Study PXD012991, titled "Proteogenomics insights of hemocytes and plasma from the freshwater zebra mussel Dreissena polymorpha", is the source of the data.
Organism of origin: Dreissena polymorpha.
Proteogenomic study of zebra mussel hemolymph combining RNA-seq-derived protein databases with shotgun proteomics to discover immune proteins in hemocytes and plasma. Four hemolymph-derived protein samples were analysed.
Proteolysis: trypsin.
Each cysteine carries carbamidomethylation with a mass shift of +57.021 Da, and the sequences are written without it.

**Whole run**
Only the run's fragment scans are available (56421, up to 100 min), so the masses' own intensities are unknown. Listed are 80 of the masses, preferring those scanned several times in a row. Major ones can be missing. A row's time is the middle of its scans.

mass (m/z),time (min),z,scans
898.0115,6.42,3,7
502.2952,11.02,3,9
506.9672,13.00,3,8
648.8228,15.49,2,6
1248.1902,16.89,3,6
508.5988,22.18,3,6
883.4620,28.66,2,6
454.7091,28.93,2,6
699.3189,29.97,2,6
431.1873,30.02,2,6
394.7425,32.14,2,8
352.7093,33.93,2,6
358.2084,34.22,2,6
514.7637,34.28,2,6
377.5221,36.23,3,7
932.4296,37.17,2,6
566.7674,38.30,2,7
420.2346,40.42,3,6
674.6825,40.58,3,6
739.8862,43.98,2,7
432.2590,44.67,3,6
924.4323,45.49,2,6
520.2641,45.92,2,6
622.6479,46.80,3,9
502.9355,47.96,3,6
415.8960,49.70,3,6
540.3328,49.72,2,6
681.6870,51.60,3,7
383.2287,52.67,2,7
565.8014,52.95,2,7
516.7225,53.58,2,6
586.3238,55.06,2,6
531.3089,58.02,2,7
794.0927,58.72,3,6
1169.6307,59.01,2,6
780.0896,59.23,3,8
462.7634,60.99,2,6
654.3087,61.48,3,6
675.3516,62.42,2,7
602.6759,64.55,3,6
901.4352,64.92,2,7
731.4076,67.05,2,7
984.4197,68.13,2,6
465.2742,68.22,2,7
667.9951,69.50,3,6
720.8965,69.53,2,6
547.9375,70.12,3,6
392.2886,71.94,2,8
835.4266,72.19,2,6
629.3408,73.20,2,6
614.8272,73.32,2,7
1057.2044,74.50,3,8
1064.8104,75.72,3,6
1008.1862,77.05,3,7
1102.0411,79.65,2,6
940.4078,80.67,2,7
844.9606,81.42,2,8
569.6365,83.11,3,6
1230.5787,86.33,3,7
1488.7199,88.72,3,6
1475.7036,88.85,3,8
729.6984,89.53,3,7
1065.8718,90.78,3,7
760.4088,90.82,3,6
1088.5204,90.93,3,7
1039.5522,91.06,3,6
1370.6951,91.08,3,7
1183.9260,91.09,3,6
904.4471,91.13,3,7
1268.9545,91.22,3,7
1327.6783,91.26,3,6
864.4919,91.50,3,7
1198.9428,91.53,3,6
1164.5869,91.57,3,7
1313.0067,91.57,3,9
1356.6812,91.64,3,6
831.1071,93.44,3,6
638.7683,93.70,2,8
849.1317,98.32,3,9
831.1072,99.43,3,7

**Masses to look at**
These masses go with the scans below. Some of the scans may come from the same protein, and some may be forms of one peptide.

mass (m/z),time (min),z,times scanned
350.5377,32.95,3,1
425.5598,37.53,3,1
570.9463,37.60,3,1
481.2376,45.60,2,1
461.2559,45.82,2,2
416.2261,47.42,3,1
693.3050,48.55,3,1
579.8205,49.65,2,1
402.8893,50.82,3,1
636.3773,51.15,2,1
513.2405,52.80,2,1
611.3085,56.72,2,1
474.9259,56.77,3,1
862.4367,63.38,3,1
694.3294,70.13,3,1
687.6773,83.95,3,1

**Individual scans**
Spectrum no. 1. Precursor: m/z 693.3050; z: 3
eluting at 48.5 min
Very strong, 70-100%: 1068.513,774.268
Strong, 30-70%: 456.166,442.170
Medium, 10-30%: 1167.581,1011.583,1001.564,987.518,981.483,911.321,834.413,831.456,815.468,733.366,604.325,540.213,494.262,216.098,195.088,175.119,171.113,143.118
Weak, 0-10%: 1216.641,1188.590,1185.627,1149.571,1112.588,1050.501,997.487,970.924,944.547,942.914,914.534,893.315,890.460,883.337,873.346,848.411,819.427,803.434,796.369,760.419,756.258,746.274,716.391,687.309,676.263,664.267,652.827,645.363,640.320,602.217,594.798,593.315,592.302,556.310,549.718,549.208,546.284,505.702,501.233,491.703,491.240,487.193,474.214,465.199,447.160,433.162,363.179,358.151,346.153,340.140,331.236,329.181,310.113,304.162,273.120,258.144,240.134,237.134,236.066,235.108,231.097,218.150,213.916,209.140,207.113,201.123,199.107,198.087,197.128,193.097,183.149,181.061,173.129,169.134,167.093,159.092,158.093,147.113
Ions assigned: y1 = 175.12 | y3 = 363.18 | y4 = 491.24 | y5 = 604.33 | y6 = 733.37 | y7 = 834.41 | y8 = 981.48 | y9 = 1068.51 | y10 = 1167.58 | y11^2 = 652.83 | y14^2 = 796.37 | y17^2 = 970.92 | b2 = 195.09 | b3 = 358.15 | b4 = 487.19 | b5 = 602.22 | b7 = 774.27 | b8 = 911.32 | b8^2 = 456.17 | b9^2 = 505.70 | b10^2 = 549.21 | y1-NH3 = 158.09 | y3-NH3 = 346.15 | y4-NH3 = 474.21 | y9-H2O = 1050.50 | y10-H2O = 1149.57 | b3-H2O = 340.14 | b7-H2O = 756.26 | b8-H2O = 893.32 | b8-H2O^2 = 447.16 | b10-H2O^2 = 540.21 | b12-H2O^2 = 664.27 | a2 = 167.09 | a7 = 746.27 | a8 = 883.34 | parent-H2O^3 = 687.31 | int SF-CO = 207.11 | int HV-CO = 209.14 | int TE = 231.10 | int SF = 235.11 | int HV = 237.13 | int GDH = 310.11 | int SFTE = 465.20
Interpretation: HGYEDGDHVSFTEIQGMR, near certain
Source protein: E1 ubiquitin-activating enzyme (DPMN_121144, A0A9D4JP70)

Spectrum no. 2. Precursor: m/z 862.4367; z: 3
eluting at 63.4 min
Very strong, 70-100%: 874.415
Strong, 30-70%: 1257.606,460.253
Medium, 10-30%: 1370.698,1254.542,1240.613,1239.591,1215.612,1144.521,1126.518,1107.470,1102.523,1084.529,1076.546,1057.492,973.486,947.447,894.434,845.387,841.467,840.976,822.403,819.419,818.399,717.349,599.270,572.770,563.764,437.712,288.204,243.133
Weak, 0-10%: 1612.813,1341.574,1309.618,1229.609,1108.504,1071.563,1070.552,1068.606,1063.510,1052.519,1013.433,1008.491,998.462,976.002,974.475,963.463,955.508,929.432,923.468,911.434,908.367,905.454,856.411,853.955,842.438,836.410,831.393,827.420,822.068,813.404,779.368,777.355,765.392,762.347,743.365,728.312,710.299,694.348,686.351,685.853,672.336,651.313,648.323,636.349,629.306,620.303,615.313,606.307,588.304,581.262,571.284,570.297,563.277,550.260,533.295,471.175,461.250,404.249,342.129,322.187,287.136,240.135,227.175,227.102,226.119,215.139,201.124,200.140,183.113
Ions assigned: y2 = 322.19 | y3^2 = 226.12 | y7 = 929.43 | y8 = 1057.49 | y9 = 1144.52 | y9^2 = 572.77 | y10 = 1257.61 | y10^2 = 629.31 | y19^2 = 1102.52 | y7-H2O = 911.43 | y9-H2O = 1126.52 | y9-H2O^2 = 563.76 | y10-H2O = 1239.59 | y10-H2O^2 = 620.30 | b18-H2O^2 = 976.00
Interpretation: LKHVNVSMTVESLSQVTDYEFR isolated at M+3, toss-up
Source protein: Uncharacterized protein (DPMN_096776, A0A9D4R526), if the peptide is right

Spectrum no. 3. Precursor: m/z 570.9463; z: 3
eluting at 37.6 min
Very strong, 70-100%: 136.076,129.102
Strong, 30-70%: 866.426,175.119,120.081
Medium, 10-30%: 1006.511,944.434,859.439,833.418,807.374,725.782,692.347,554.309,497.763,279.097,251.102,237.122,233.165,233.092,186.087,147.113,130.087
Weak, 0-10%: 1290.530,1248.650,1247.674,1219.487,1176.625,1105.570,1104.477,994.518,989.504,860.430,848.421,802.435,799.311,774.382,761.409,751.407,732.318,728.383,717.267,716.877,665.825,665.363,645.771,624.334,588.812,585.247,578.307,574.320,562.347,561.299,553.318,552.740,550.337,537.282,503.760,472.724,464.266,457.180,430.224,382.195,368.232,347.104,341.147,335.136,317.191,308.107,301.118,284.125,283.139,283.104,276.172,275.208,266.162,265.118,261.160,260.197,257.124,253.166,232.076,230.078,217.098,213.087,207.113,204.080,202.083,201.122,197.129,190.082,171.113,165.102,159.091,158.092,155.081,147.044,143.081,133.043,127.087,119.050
Ions assigned: y1 = 147.11 | y2 = 275.21 | y4 = 550.34 | y5 = 665.36 | y6 = 802.44 | y7 = 859.44 | y7^2 = 430.22 | y8 = 1006.51 | y8^2 = 503.76 | y9 = 1105.57 | y10 = 1176.63 | y10^2 = 588.81 | y11 = 1247.67 | y11^2 = 624.33 | y13^2 = 716.88 | y14^2 = 774.38 | b2 = 279.10 | y1-H2O = 129.10 | y1-NH3 = 130.09 | y8-NH3 = 989.50 | b12-H2O = 1290.53 | b12-H2O^2 = 645.77 | a2 = 251.10 | int GQA = 257.12 | int FGHD = 457.18 | F immonium = 120.08 | Y immonium = 136.08
Interpretation: YDGQAAVFGHDFQKK, near certain
Source protein: E1 ubiquitin-activating enzyme (DPMN_121144, A0A9D4JP70)

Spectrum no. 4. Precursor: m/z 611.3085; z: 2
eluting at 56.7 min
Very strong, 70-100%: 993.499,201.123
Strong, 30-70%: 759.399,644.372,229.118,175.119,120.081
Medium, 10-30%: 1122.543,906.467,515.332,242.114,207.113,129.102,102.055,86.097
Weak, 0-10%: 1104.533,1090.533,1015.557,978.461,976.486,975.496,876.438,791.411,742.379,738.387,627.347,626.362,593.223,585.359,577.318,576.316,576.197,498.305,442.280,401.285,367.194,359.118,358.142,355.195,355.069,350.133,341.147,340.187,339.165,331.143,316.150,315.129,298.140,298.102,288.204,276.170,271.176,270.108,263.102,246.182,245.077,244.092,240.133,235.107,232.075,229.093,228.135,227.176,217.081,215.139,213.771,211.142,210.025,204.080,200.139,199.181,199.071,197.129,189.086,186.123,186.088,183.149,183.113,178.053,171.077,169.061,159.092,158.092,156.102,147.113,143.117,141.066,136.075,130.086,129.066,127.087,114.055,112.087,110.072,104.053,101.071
Ions assigned: y1 = 175.12 | y2 = 288.20 | y3 = 401.29 | y4 = 515.33 | y5 = 644.37 | y6 = 759.40 | y7 = 906.47 | y8 = 993.50 | y9 = 1122.54 | b2 = 229.12 | b3 = 316.15 | y1-NH3 = 158.09 | y2-NH3 = 271.18 | y4-NH3 = 498.31 | y5-H2O = 626.36 | y5-NH3 = 627.35 | y6-NH3 = 742.38 | y8-H2O = 975.50 | y9-H2O = 1104.53 | b3-H2O = 298.14 | a2 = 201.12 | int ES-CO = 189.09 | int ES-H2O = 199.07 | int LI-CO = 199.18 | int NL-CO = 200.14 | int SF-CO = 207.11 | int ES = 217.08 | int LI = 227.18 | int NL = 228.14 | int SF = 235.11 | int EN = 244.09 | int DE = 245.08 | int FD = 263.10 | int SFD = 350.13 | int DEN = 359.12 | L/I immonium = 86.10 | E immonium = 102.06 | R-NH3 immonium = 112.09 | F immonium = 120.08
Interpretation: VESFDENLIR, near certain
Source protein: E1 ubiquitin-activating enzyme (DPMN_121144, A0A9D4JP70)

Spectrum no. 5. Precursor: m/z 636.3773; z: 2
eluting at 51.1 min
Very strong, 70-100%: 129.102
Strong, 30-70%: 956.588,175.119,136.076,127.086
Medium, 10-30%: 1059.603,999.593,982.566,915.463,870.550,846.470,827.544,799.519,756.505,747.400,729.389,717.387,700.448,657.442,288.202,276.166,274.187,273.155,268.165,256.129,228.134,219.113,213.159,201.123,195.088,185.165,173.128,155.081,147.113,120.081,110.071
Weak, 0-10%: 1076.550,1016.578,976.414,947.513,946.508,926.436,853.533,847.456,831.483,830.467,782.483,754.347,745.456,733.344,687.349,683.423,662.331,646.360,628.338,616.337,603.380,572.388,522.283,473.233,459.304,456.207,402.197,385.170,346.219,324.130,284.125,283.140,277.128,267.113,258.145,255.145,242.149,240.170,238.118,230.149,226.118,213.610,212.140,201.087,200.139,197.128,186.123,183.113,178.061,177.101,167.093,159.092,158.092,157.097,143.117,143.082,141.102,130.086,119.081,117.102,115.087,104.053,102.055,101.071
Ions assigned: y1 = 175.12 | y2 = 288.20 | y4 = 572.39 | y6 = 799.52 | b2 = 258.15 | b4 = 473.23 | y1-NH3 = 158.09 | y6-NH3 = 782.48 | b4-NH3 = 456.21 | a2 = 230.15 | E immonium = 102.06
Interpretation: KETNNLK[Carbamyl]LLR, long shot
Source protein: Uncharacterized protein (DPMN_186819, A0A9D4DNZ3), if the peptide is right

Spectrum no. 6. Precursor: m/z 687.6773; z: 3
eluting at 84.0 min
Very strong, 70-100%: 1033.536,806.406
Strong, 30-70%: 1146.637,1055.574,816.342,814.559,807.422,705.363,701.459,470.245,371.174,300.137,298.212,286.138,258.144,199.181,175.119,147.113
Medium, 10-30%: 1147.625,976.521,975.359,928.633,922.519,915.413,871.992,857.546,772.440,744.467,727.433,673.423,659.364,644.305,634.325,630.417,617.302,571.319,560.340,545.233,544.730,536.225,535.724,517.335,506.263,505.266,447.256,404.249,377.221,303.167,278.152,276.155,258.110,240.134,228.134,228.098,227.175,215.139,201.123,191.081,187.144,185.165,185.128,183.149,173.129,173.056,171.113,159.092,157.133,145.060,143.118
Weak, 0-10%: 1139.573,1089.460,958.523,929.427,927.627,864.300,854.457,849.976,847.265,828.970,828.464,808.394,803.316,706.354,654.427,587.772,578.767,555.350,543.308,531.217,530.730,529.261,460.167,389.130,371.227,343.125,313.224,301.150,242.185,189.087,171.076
Ions assigned: y1 = 147.11 | y2 = 278.15 | y3 = 377.22 | y4 = 506.26 | y5 = 634.33 | y6 = 705.36 | y7 = 806.41 | y9 = 976.52 | y10 = 1033.54 | y11 = 1146.64 | b2 = 173.06 | b3 = 286.14 | b8 = 816.34 | b9 = 915.41 | y5-NH3 = 617.30 | a2 = 145.06 | a3 = 258.14 | int IGG = 228.13 | int PMA = 300.14 | int TAQ = 301.15 | int LCP = 371.17 | int CPM = 389.13 | int CPMA = 460.17 | int PMAAV = 470.25
Interpretation: GDLCPMAAVIGGITAQEVMK, near certain
Source protein: E1 ubiquitin-activating enzyme (DPMN_121144, A0A9D4JP70)

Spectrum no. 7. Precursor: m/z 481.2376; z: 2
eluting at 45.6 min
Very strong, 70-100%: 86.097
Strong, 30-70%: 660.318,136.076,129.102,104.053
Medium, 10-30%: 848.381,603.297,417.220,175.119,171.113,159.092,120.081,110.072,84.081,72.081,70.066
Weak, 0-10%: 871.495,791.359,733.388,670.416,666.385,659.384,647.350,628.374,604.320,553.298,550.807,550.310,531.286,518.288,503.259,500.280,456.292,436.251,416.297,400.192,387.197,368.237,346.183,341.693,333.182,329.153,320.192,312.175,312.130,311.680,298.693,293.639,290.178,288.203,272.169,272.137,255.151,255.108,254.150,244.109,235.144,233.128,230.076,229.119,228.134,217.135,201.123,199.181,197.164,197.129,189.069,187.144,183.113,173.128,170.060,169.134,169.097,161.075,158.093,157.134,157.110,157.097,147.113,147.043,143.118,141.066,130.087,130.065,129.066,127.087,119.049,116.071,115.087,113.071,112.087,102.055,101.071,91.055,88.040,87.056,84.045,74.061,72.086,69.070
Ions assigned: y1 = 175.12 | y3 = 346.18 | y4 = 417.22 | y5 = 603.30 | y6 = 660.32 | y7 = 791.36 | y8 = 848.38 | b2 = 171.11 | y1-H2O = 157.11 | y1-NH3 = 158.09 | y2-NH3 = 272.14 | y3-NH3 = 329.15 | y4-NH3 = 400.19 | y5-NH3^2 = 293.64 | a2 = 143.12 | int AG-CO = 101.07 | int AG = 129.07 | int GM-CO = 161.08 | int GM = 189.07 | int GW = 244.11 | L/I immonium = 86.10 | N immonium = 87.06 | M immonium = 104.05 | R-NH3 immonium = 112.09 | W immonium = 159.09
Interpretation: LGMGWAGNR, near certain
Source protein: Arf-GAP domain-containing protein (DPMN_051892, A0A9D4CK80)

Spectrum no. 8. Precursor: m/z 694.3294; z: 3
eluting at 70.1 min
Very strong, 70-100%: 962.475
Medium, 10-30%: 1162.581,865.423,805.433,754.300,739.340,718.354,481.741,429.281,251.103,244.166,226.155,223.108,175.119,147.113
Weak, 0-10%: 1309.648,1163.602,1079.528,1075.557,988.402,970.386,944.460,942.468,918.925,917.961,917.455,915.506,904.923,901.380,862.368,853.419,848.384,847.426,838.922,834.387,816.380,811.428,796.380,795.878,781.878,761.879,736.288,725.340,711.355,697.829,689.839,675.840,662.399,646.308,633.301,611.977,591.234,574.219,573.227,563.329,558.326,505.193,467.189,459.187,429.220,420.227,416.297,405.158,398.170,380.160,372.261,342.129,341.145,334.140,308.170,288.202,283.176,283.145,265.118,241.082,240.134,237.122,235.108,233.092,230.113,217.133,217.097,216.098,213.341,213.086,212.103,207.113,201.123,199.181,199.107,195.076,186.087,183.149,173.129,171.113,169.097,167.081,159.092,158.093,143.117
Ions assigned: y1 = 147.11 | y3 = 372.26 | y4 = 429.28 | y5 = 558.33 | y6 = 718.35 | y7 = 865.42 | y8 = 962.48 | y8^2 = 481.74 | y9 = 1075.56 | y10 = 1162.58 | y11 = 1309.65 | y8-H2O = 944.46 | b2-NH3 = 241.08 | b3-H2O = 341.15 | b3-NH3 = 342.13 | b4-NH3 = 505.19 | b5-H2O = 591.23 | b6-H2O = 754.30 | b7-H2O = 901.38 | b8-H2O = 988.40 | a2 = 230.11 | int GPK = 283.18 | int SYF-H2O = 380.16 | int SYF = 398.17 | int PFC = 405.16
Interpretation: QETYSYFSLPFCEGPKK, very likely
Source protein: Transmembrane 9 superfamily member (DPMN_025540, A0A9D4LTG3)

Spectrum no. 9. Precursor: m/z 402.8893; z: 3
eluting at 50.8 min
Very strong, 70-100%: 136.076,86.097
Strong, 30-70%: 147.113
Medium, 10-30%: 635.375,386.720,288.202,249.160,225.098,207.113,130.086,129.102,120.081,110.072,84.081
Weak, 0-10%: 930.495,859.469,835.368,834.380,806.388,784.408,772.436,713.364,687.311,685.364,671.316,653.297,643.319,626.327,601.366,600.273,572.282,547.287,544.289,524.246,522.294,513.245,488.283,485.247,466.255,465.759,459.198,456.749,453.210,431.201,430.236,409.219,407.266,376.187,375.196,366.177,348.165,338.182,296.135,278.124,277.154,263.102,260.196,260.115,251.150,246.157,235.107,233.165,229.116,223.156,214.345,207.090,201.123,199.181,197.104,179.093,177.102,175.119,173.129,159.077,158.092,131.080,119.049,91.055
Ions assigned: y1 = 147.11 | y2 = 260.20 | y3 = 407.27 | y4 = 522.29 | y5 = 635.38 | y6 = 772.44 | y6^2 = 386.72 | y7 = 859.47 | y7^2 = 430.24 | y8 = 930.50 | y8^2 = 465.76 | y9^2 = 547.29 | b2 = 277.15 | b5 = 572.28 | b6 = 685.36 | y1-H2O = 129.10 | y1-NH3 = 130.09 | y8-H2O^2 = 456.75 | a2 = 249.16 | a5 = 544.29 | int AS-CO = 131.08 | int AS = 159.08 | int SH-CO = 197.10 | int ID-CO = 201.12 | int YA-CO = 207.11 | int HI-CO = 223.16 | int SH = 225.10 | int ID = 229.12 | int YA = 235.11 | int HI = 251.15 | int DF = 263.10 | int ASH-H2O = 278.12 | int ASH = 296.14 | int SHI = 338.18 | int HID = 366.18 | int IDF = 376.19 | int ASHI = 409.22 | int SHID = 453.21 | int YASH = 459.20 | int HIDF = 513.25 | K-NH3 immonium = 84.08 | L/I immonium = 86.10 | H immonium = 110.07 | F immonium = 120.08 | Y immonium = 136.08
Interpretation: LYASHIDFIK, near certain
Source protein: Nudix hydrolase domain-containing protein (DPMN_008342, A0A9D4MZ36)

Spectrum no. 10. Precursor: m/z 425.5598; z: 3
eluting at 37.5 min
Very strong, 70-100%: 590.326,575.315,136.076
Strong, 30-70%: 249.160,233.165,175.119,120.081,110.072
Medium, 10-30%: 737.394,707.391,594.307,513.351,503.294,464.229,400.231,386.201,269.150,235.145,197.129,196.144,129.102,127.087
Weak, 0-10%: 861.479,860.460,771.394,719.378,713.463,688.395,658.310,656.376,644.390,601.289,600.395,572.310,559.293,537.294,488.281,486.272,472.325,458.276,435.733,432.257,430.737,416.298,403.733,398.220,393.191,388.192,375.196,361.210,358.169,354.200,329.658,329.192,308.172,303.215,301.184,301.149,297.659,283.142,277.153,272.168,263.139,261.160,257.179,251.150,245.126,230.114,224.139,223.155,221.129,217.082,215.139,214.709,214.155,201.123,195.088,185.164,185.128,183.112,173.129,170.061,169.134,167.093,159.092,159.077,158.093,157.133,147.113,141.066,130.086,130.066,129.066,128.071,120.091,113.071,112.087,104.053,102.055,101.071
Ions assigned: y1 = 175.12 | y3 = 393.19 | y4 = 464.23 | y5 = 601.29 | y5^2 = 301.15 | y6 = 658.31 | y6^2 = 329.66 | y7 = 771.39 | y7^2 = 386.20 | y8^2 = 435.73 | y1-NH3 = 158.09 | y3-CH4SO = 329.19 | y4-CH4SO = 400.23 | y5-CH4SO = 537.29 | y5-CH4SO^2 = 269.15 | y6-CH4SO^2 = 297.66 | y7-CH4SO = 707.39 | y7-CH4SO^2 = 354.20 | y8-CH4SO^2 = 403.73 | b2-H2O = 224.14 | b4-H2O = 486.27 | b6-H2O = 656.38 | a1 = 101.07 | a2 = 214.16 | int LGH = 308.17 | M immonium = 104.05 | H immonium = 110.07 | R-NH3 immonium = 112.09 | Y immonium = 136.08
Interpretation: QLYVLGHAAM[Oxidation]R, near certain
Source protein: E1 ubiquitin-activating enzyme (DPMN_121144, A0A9D4JP70)

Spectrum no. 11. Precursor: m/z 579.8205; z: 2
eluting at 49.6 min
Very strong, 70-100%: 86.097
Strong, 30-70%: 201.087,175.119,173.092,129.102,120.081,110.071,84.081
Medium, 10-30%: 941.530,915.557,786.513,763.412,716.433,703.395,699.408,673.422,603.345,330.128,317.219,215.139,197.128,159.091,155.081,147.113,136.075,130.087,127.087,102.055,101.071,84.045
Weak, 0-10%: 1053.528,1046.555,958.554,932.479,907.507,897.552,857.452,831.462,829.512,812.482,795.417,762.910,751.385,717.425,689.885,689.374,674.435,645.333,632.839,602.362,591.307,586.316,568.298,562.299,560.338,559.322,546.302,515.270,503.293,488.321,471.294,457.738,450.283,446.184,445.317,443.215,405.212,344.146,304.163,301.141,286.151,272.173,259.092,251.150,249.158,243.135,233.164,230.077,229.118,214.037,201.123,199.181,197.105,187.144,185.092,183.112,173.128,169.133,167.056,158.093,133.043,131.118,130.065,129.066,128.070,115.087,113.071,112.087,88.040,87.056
Ions assigned: y1 = 147.11 | y3 = 317.22 | y4 = 488.32 | y5 = 603.35 | y6 = 716.43 | y7 = 829.51 | y8 = 958.55 | b2 = 201.09 | b3 = 330.13 | b4 = 443.22 | y1-H2O = 129.10 | y1-NH3 = 130.09 | y4-NH3 = 471.29 | y5-NH3 = 586.32 | y6-NH3 = 699.41 | y7-NH3 = 812.48 | y8-NH3 = 941.53 | a2 = 173.09 | E-H2O immonium = 84.05 | K-NH3 immonium = 84.08 | L/I immonium = 86.10 | D immonium = 88.04 | E immonium = 102.06
Interpretation: AEEILDK[Carbamyl]GLK, very likely
Source protein: Large ribosomal subunit protein uL5 (DPMN_069290, A0A9D3Z382)

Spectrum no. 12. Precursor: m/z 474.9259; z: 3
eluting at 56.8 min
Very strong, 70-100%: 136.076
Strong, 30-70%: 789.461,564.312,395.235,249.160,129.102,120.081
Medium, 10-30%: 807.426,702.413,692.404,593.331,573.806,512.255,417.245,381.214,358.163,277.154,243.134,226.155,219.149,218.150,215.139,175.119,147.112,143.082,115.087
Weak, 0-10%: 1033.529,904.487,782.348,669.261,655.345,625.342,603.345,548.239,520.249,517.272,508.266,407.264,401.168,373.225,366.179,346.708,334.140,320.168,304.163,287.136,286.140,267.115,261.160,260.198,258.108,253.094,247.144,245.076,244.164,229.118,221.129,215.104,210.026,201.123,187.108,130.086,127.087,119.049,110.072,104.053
Ions assigned: y1 = 175.12 | y2 = 304.16 | y3 = 417.25 | y4 = 564.31 | y5 = 692.40 | y5^2 = 346.71 | y6 = 789.46 | y6^2 = 395.24 | y7 = 904.49 | y8 = 1033.53 | y8^2 = 517.27 | y9^2 = 573.81 | y10^2 = 655.35 | b2 = 277.15 | y2-NH3 = 287.14 | y8-H2O^2 = 508.27 | a2 = 249.16 | int LE-CO = 215.14 | int PK = 226.16 | int LE = 243.13 | int ED = 245.08 | int FI = 261.16 | int LED = 358.16 | int PKF = 373.23 | F immonium = 120.08 | Y immonium = 136.08
Interpretation: LYLEDPKFIER, near certain
Source protein: E1 ubiquitin-activating enzyme (DPMN_121144, A0A9D4JP70)

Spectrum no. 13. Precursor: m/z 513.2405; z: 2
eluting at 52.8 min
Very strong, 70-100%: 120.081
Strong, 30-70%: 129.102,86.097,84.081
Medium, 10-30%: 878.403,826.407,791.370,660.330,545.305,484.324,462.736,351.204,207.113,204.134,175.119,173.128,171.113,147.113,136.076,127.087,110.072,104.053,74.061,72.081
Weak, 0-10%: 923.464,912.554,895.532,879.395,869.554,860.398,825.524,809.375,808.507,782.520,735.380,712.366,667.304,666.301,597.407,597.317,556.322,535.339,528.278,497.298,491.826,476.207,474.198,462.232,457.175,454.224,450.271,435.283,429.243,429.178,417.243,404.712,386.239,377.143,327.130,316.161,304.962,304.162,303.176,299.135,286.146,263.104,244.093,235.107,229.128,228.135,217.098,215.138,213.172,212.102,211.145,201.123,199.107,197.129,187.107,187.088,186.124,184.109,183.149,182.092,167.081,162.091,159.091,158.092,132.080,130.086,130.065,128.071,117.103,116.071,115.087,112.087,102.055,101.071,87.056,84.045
Ions assigned: y1 = 175.12 | y2 = 304.16 | y3 = 417.24 | y4 = 545.31 | y5 = 660.33 | y6 = 791.37 | y7 = 878.40 | b2 = 235.11 | y1-NH3 = 158.09 | y4-NH3 = 528.28 | y7-H2O = 860.40 | b2-H2O = 217.10 | a2 = 207.11 | E-H2O immonium = 84.05 | L/I immonium = 86.10 | Q immonium = 101.07 | E immonium = 102.06 | M immonium = 104.05 | R-NH3 immonium = 112.09 | F immonium = 120.08
Interpretation: FSMDQLER, near certain
Source protein: Arf-GAP domain-containing protein (DPMN_051892, A0A9D4CK80)

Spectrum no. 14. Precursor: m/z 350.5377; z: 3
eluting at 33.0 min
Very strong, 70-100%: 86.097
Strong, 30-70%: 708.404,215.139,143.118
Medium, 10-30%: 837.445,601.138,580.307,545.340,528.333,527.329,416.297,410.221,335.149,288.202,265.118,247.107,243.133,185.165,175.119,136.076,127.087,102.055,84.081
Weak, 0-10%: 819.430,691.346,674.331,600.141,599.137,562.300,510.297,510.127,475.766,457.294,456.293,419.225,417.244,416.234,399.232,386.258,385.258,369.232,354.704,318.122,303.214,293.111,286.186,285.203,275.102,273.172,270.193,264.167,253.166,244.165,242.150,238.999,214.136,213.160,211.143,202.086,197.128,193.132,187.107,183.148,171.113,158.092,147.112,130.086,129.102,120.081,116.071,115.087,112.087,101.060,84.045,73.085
Ions assigned: y1 = 147.11 | y2 = 303.21 | y3 = 416.30 | y4 = 545.34 | y4^2 = 273.17 | y5 = 708.40 | y5^2 = 354.70 | y6 = 837.45 | y6^2 = 419.23 | y7^2 = 475.77 | b2 = 213.16 | y1-H2O = 129.10 | y1-NH3 = 130.09 | y2-H2O = 285.20 | y2-NH3 = 286.19 | y4-H2O = 527.33 | y4-H2O^2 = 264.17 | y6-H2O = 819.43 | y6-H2O^2 = 410.22 | a2 = 185.17 | int LE-CO = 215.14 | int LE = 243.13 | int EY-CO = 265.12 | int LR = 270.19 | int EY-H2O = 275.10 | int EY = 293.11 | int ELR = 399.23 | int YELR = 562.30 | E-H2O immonium = 84.05 | K-NH3 immonium = 84.08 | L/I immonium = 86.10 | E immonium = 102.06 | R-NH3 immonium = 112.09 | Y immonium = 136.08
Interpretation: VLEYELRK, near certain
Source protein: Large ribosomal subunit protein uL5 (DPMN_069290, A0A9D3Z382)

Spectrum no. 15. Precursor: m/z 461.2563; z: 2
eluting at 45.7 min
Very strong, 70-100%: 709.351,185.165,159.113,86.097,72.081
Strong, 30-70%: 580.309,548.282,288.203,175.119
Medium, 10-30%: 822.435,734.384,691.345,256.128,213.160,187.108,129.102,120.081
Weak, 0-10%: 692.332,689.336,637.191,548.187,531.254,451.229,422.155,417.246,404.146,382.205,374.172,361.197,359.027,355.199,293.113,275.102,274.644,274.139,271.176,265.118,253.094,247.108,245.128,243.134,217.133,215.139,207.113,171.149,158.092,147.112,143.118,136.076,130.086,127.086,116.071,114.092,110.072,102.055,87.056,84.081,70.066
Relative to scan 14, this peptide measures about 128.09 Da lighter. Shared peaks include scan 14's b2. Shifted by that mass: that scan's y2 to 175.12 (y1 here), y3 to 288.20 (y2 here), y4 to 417.25 (y3 here), y5 to 580.31 (y4 here), y6 to 709.35 (y5 here).
Ions assigned: y1 = 175.12 | y2 = 288.20 | y3 = 417.25 | y4 = 580.31 | y5 = 709.35 | y6 = 822.44 | b2 = 213.16 | y1-NH3 = 158.09 | y2-NH3 = 271.18 | y5-H2O = 691.35 | a2 = 185.17 | int LE-CO = 215.14 | int LE = 243.13 | int EY-CO = 265.12 | int EY-H2O = 275.10 | int EY = 293.11 | int EYE-H2O = 404.15 | int EYE = 422.16 | V immonium = 72.08 | L/I immonium = 86.10 | E immonium = 102.06 | Y immonium = 136.08
Interpretation: VLEYELR, near certain
Source protein: Large ribosomal subunit protein uL5 (DPMN_069290, A0A9D3Z382)

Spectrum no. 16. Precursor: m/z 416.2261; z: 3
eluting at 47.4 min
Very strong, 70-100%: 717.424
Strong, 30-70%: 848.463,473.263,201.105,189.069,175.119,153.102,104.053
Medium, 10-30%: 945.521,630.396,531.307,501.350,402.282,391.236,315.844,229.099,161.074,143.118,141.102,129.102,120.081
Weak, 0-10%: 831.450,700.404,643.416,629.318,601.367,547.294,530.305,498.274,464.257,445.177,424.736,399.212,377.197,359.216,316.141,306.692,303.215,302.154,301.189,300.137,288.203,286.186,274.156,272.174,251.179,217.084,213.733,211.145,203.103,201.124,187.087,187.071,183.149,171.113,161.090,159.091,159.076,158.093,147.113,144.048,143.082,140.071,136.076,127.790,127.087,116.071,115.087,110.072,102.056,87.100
Ions assigned: y1 = 175.12 | y2 = 303.22 | y3 = 402.28 | y4 = 501.35 | y4^2 = 251.18 | y5 = 630.40 | y6 = 717.42 | y6^2 = 359.22 | y7 = 848.46 | y7^2 = 424.74 | y8 = 945.52 | y8^2 = 473.26 | y8^3 = 315.84 | b2 = 189.07 | b3 = 302.15 | y1-NH3 = 158.09 | y2-NH3 = 286.19 | y5-H2O^2 = 306.69 | y6-NH3 = 700.40 | y7-NH3 = 831.45 | y8-H2O^2 = 464.26 | a2 = 161.07 | a3 = 274.16 | int GL-CO = 143.12 | int GL = 171.11 | int LP-CO = 183.15 | int PM-CO = 201.11 | int LP = 211.15 | int SE = 217.08 | int PM = 229.10 | int PMSE = 445.18 | E immonium = 102.06 | M immonium = 104.05
Interpretation: MGLPMSEVVKR, near certain
Source protein: E1 ubiquitin-activating enzyme (DPMN_121144, A0A9D4JP70)

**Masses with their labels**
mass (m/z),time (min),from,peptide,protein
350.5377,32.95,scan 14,VLEYELRK,Large ribosomal subunit protein uL5 (A0A9D3Z382)
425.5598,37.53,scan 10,QLYVLGHAAM[Oxidation]R,E1 ubiquitin-activating enzyme (A0A9D4JP70)
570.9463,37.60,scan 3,YDGQAAVFGHDFQKK,E1 ubiquitin-activating enzyme (A0A9D4JP70)
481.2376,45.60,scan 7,LGMGWAGNR,Arf-GAP domain-containing protein (A0A9D4CK80)
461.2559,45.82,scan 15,VLEYELR,Large ribosomal subunit protein uL5 (A0A9D3Z382)
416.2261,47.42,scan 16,MGLPMSEVVKR,E1 ubiquitin-activating enzyme (A0A9D4JP70)
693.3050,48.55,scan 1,HGYEDGDHVSFTEIQGMR,E1 ubiquitin-activating enzyme (A0A9D4JP70)
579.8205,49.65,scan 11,AEEILDK[Carbamyl]GLK,Large ribosomal subunit protein uL5 (A0A9D3Z382)
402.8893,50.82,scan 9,LYASHIDFIK,Nudix hydrolase domain-containing protein (A0A9D4MZ36)
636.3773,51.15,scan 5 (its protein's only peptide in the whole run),KETNNLK[Carbamyl]LLR (only a guess),"Uncharacterized protein (A0A9D4DNZ3), if the peptide is right (rests on one peptide)"
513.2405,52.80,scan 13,FSMDQLER,Arf-GAP domain-containing protein (A0A9D4CK80)
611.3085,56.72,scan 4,VESFDENLIR,E1 ubiquitin-activating enzyme (A0A9D4JP70)
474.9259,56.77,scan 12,LYLEDPKFIER,E1 ubiquitin-activating enzyme (A0A9D4JP70)
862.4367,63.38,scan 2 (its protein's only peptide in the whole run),LKHVNVSMTVESLSQVTDYEFR isolated at M+3 (only a guess),"Uncharacterized protein (A0A9D4R526), if the peptide is right (rests on one peptide)"
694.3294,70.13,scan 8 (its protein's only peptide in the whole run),QETYSYFSLPFCEGPKK,Transmembrane 9 superfamily member (A0A9D4LTG3) (rests on one peptide)
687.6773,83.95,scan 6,GDLCPMAAVIGGITAQEVMK,E1 ubiquitin-activating enzyme (A0A9D4JP70)

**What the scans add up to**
- Scans 1, 3, 4, 6, 10, 12 and 16: 7 peptides of E1 ubiquitin-activating enzyme (DPMN_121144, A0A9D4JP70). These scans cover residues 51-61, 233-250, 366-375, 383-402, 443-457, 657-667 and 1000-1010 of its 1047 residues.
- Scans 7 and 13: 2 peptides of Arf-GAP domain-containing protein (DPMN_051892, A0A9D4CK80). These scans cover residues 320-328 and 351-358 of its 556 residues.
- Scans 11, 14 and 15: 3 peptides of Large ribosomal subunit protein uL5 (DPMN_069290, A0A9D3Z382). These scans cover residues 26-43 of its 125 residues.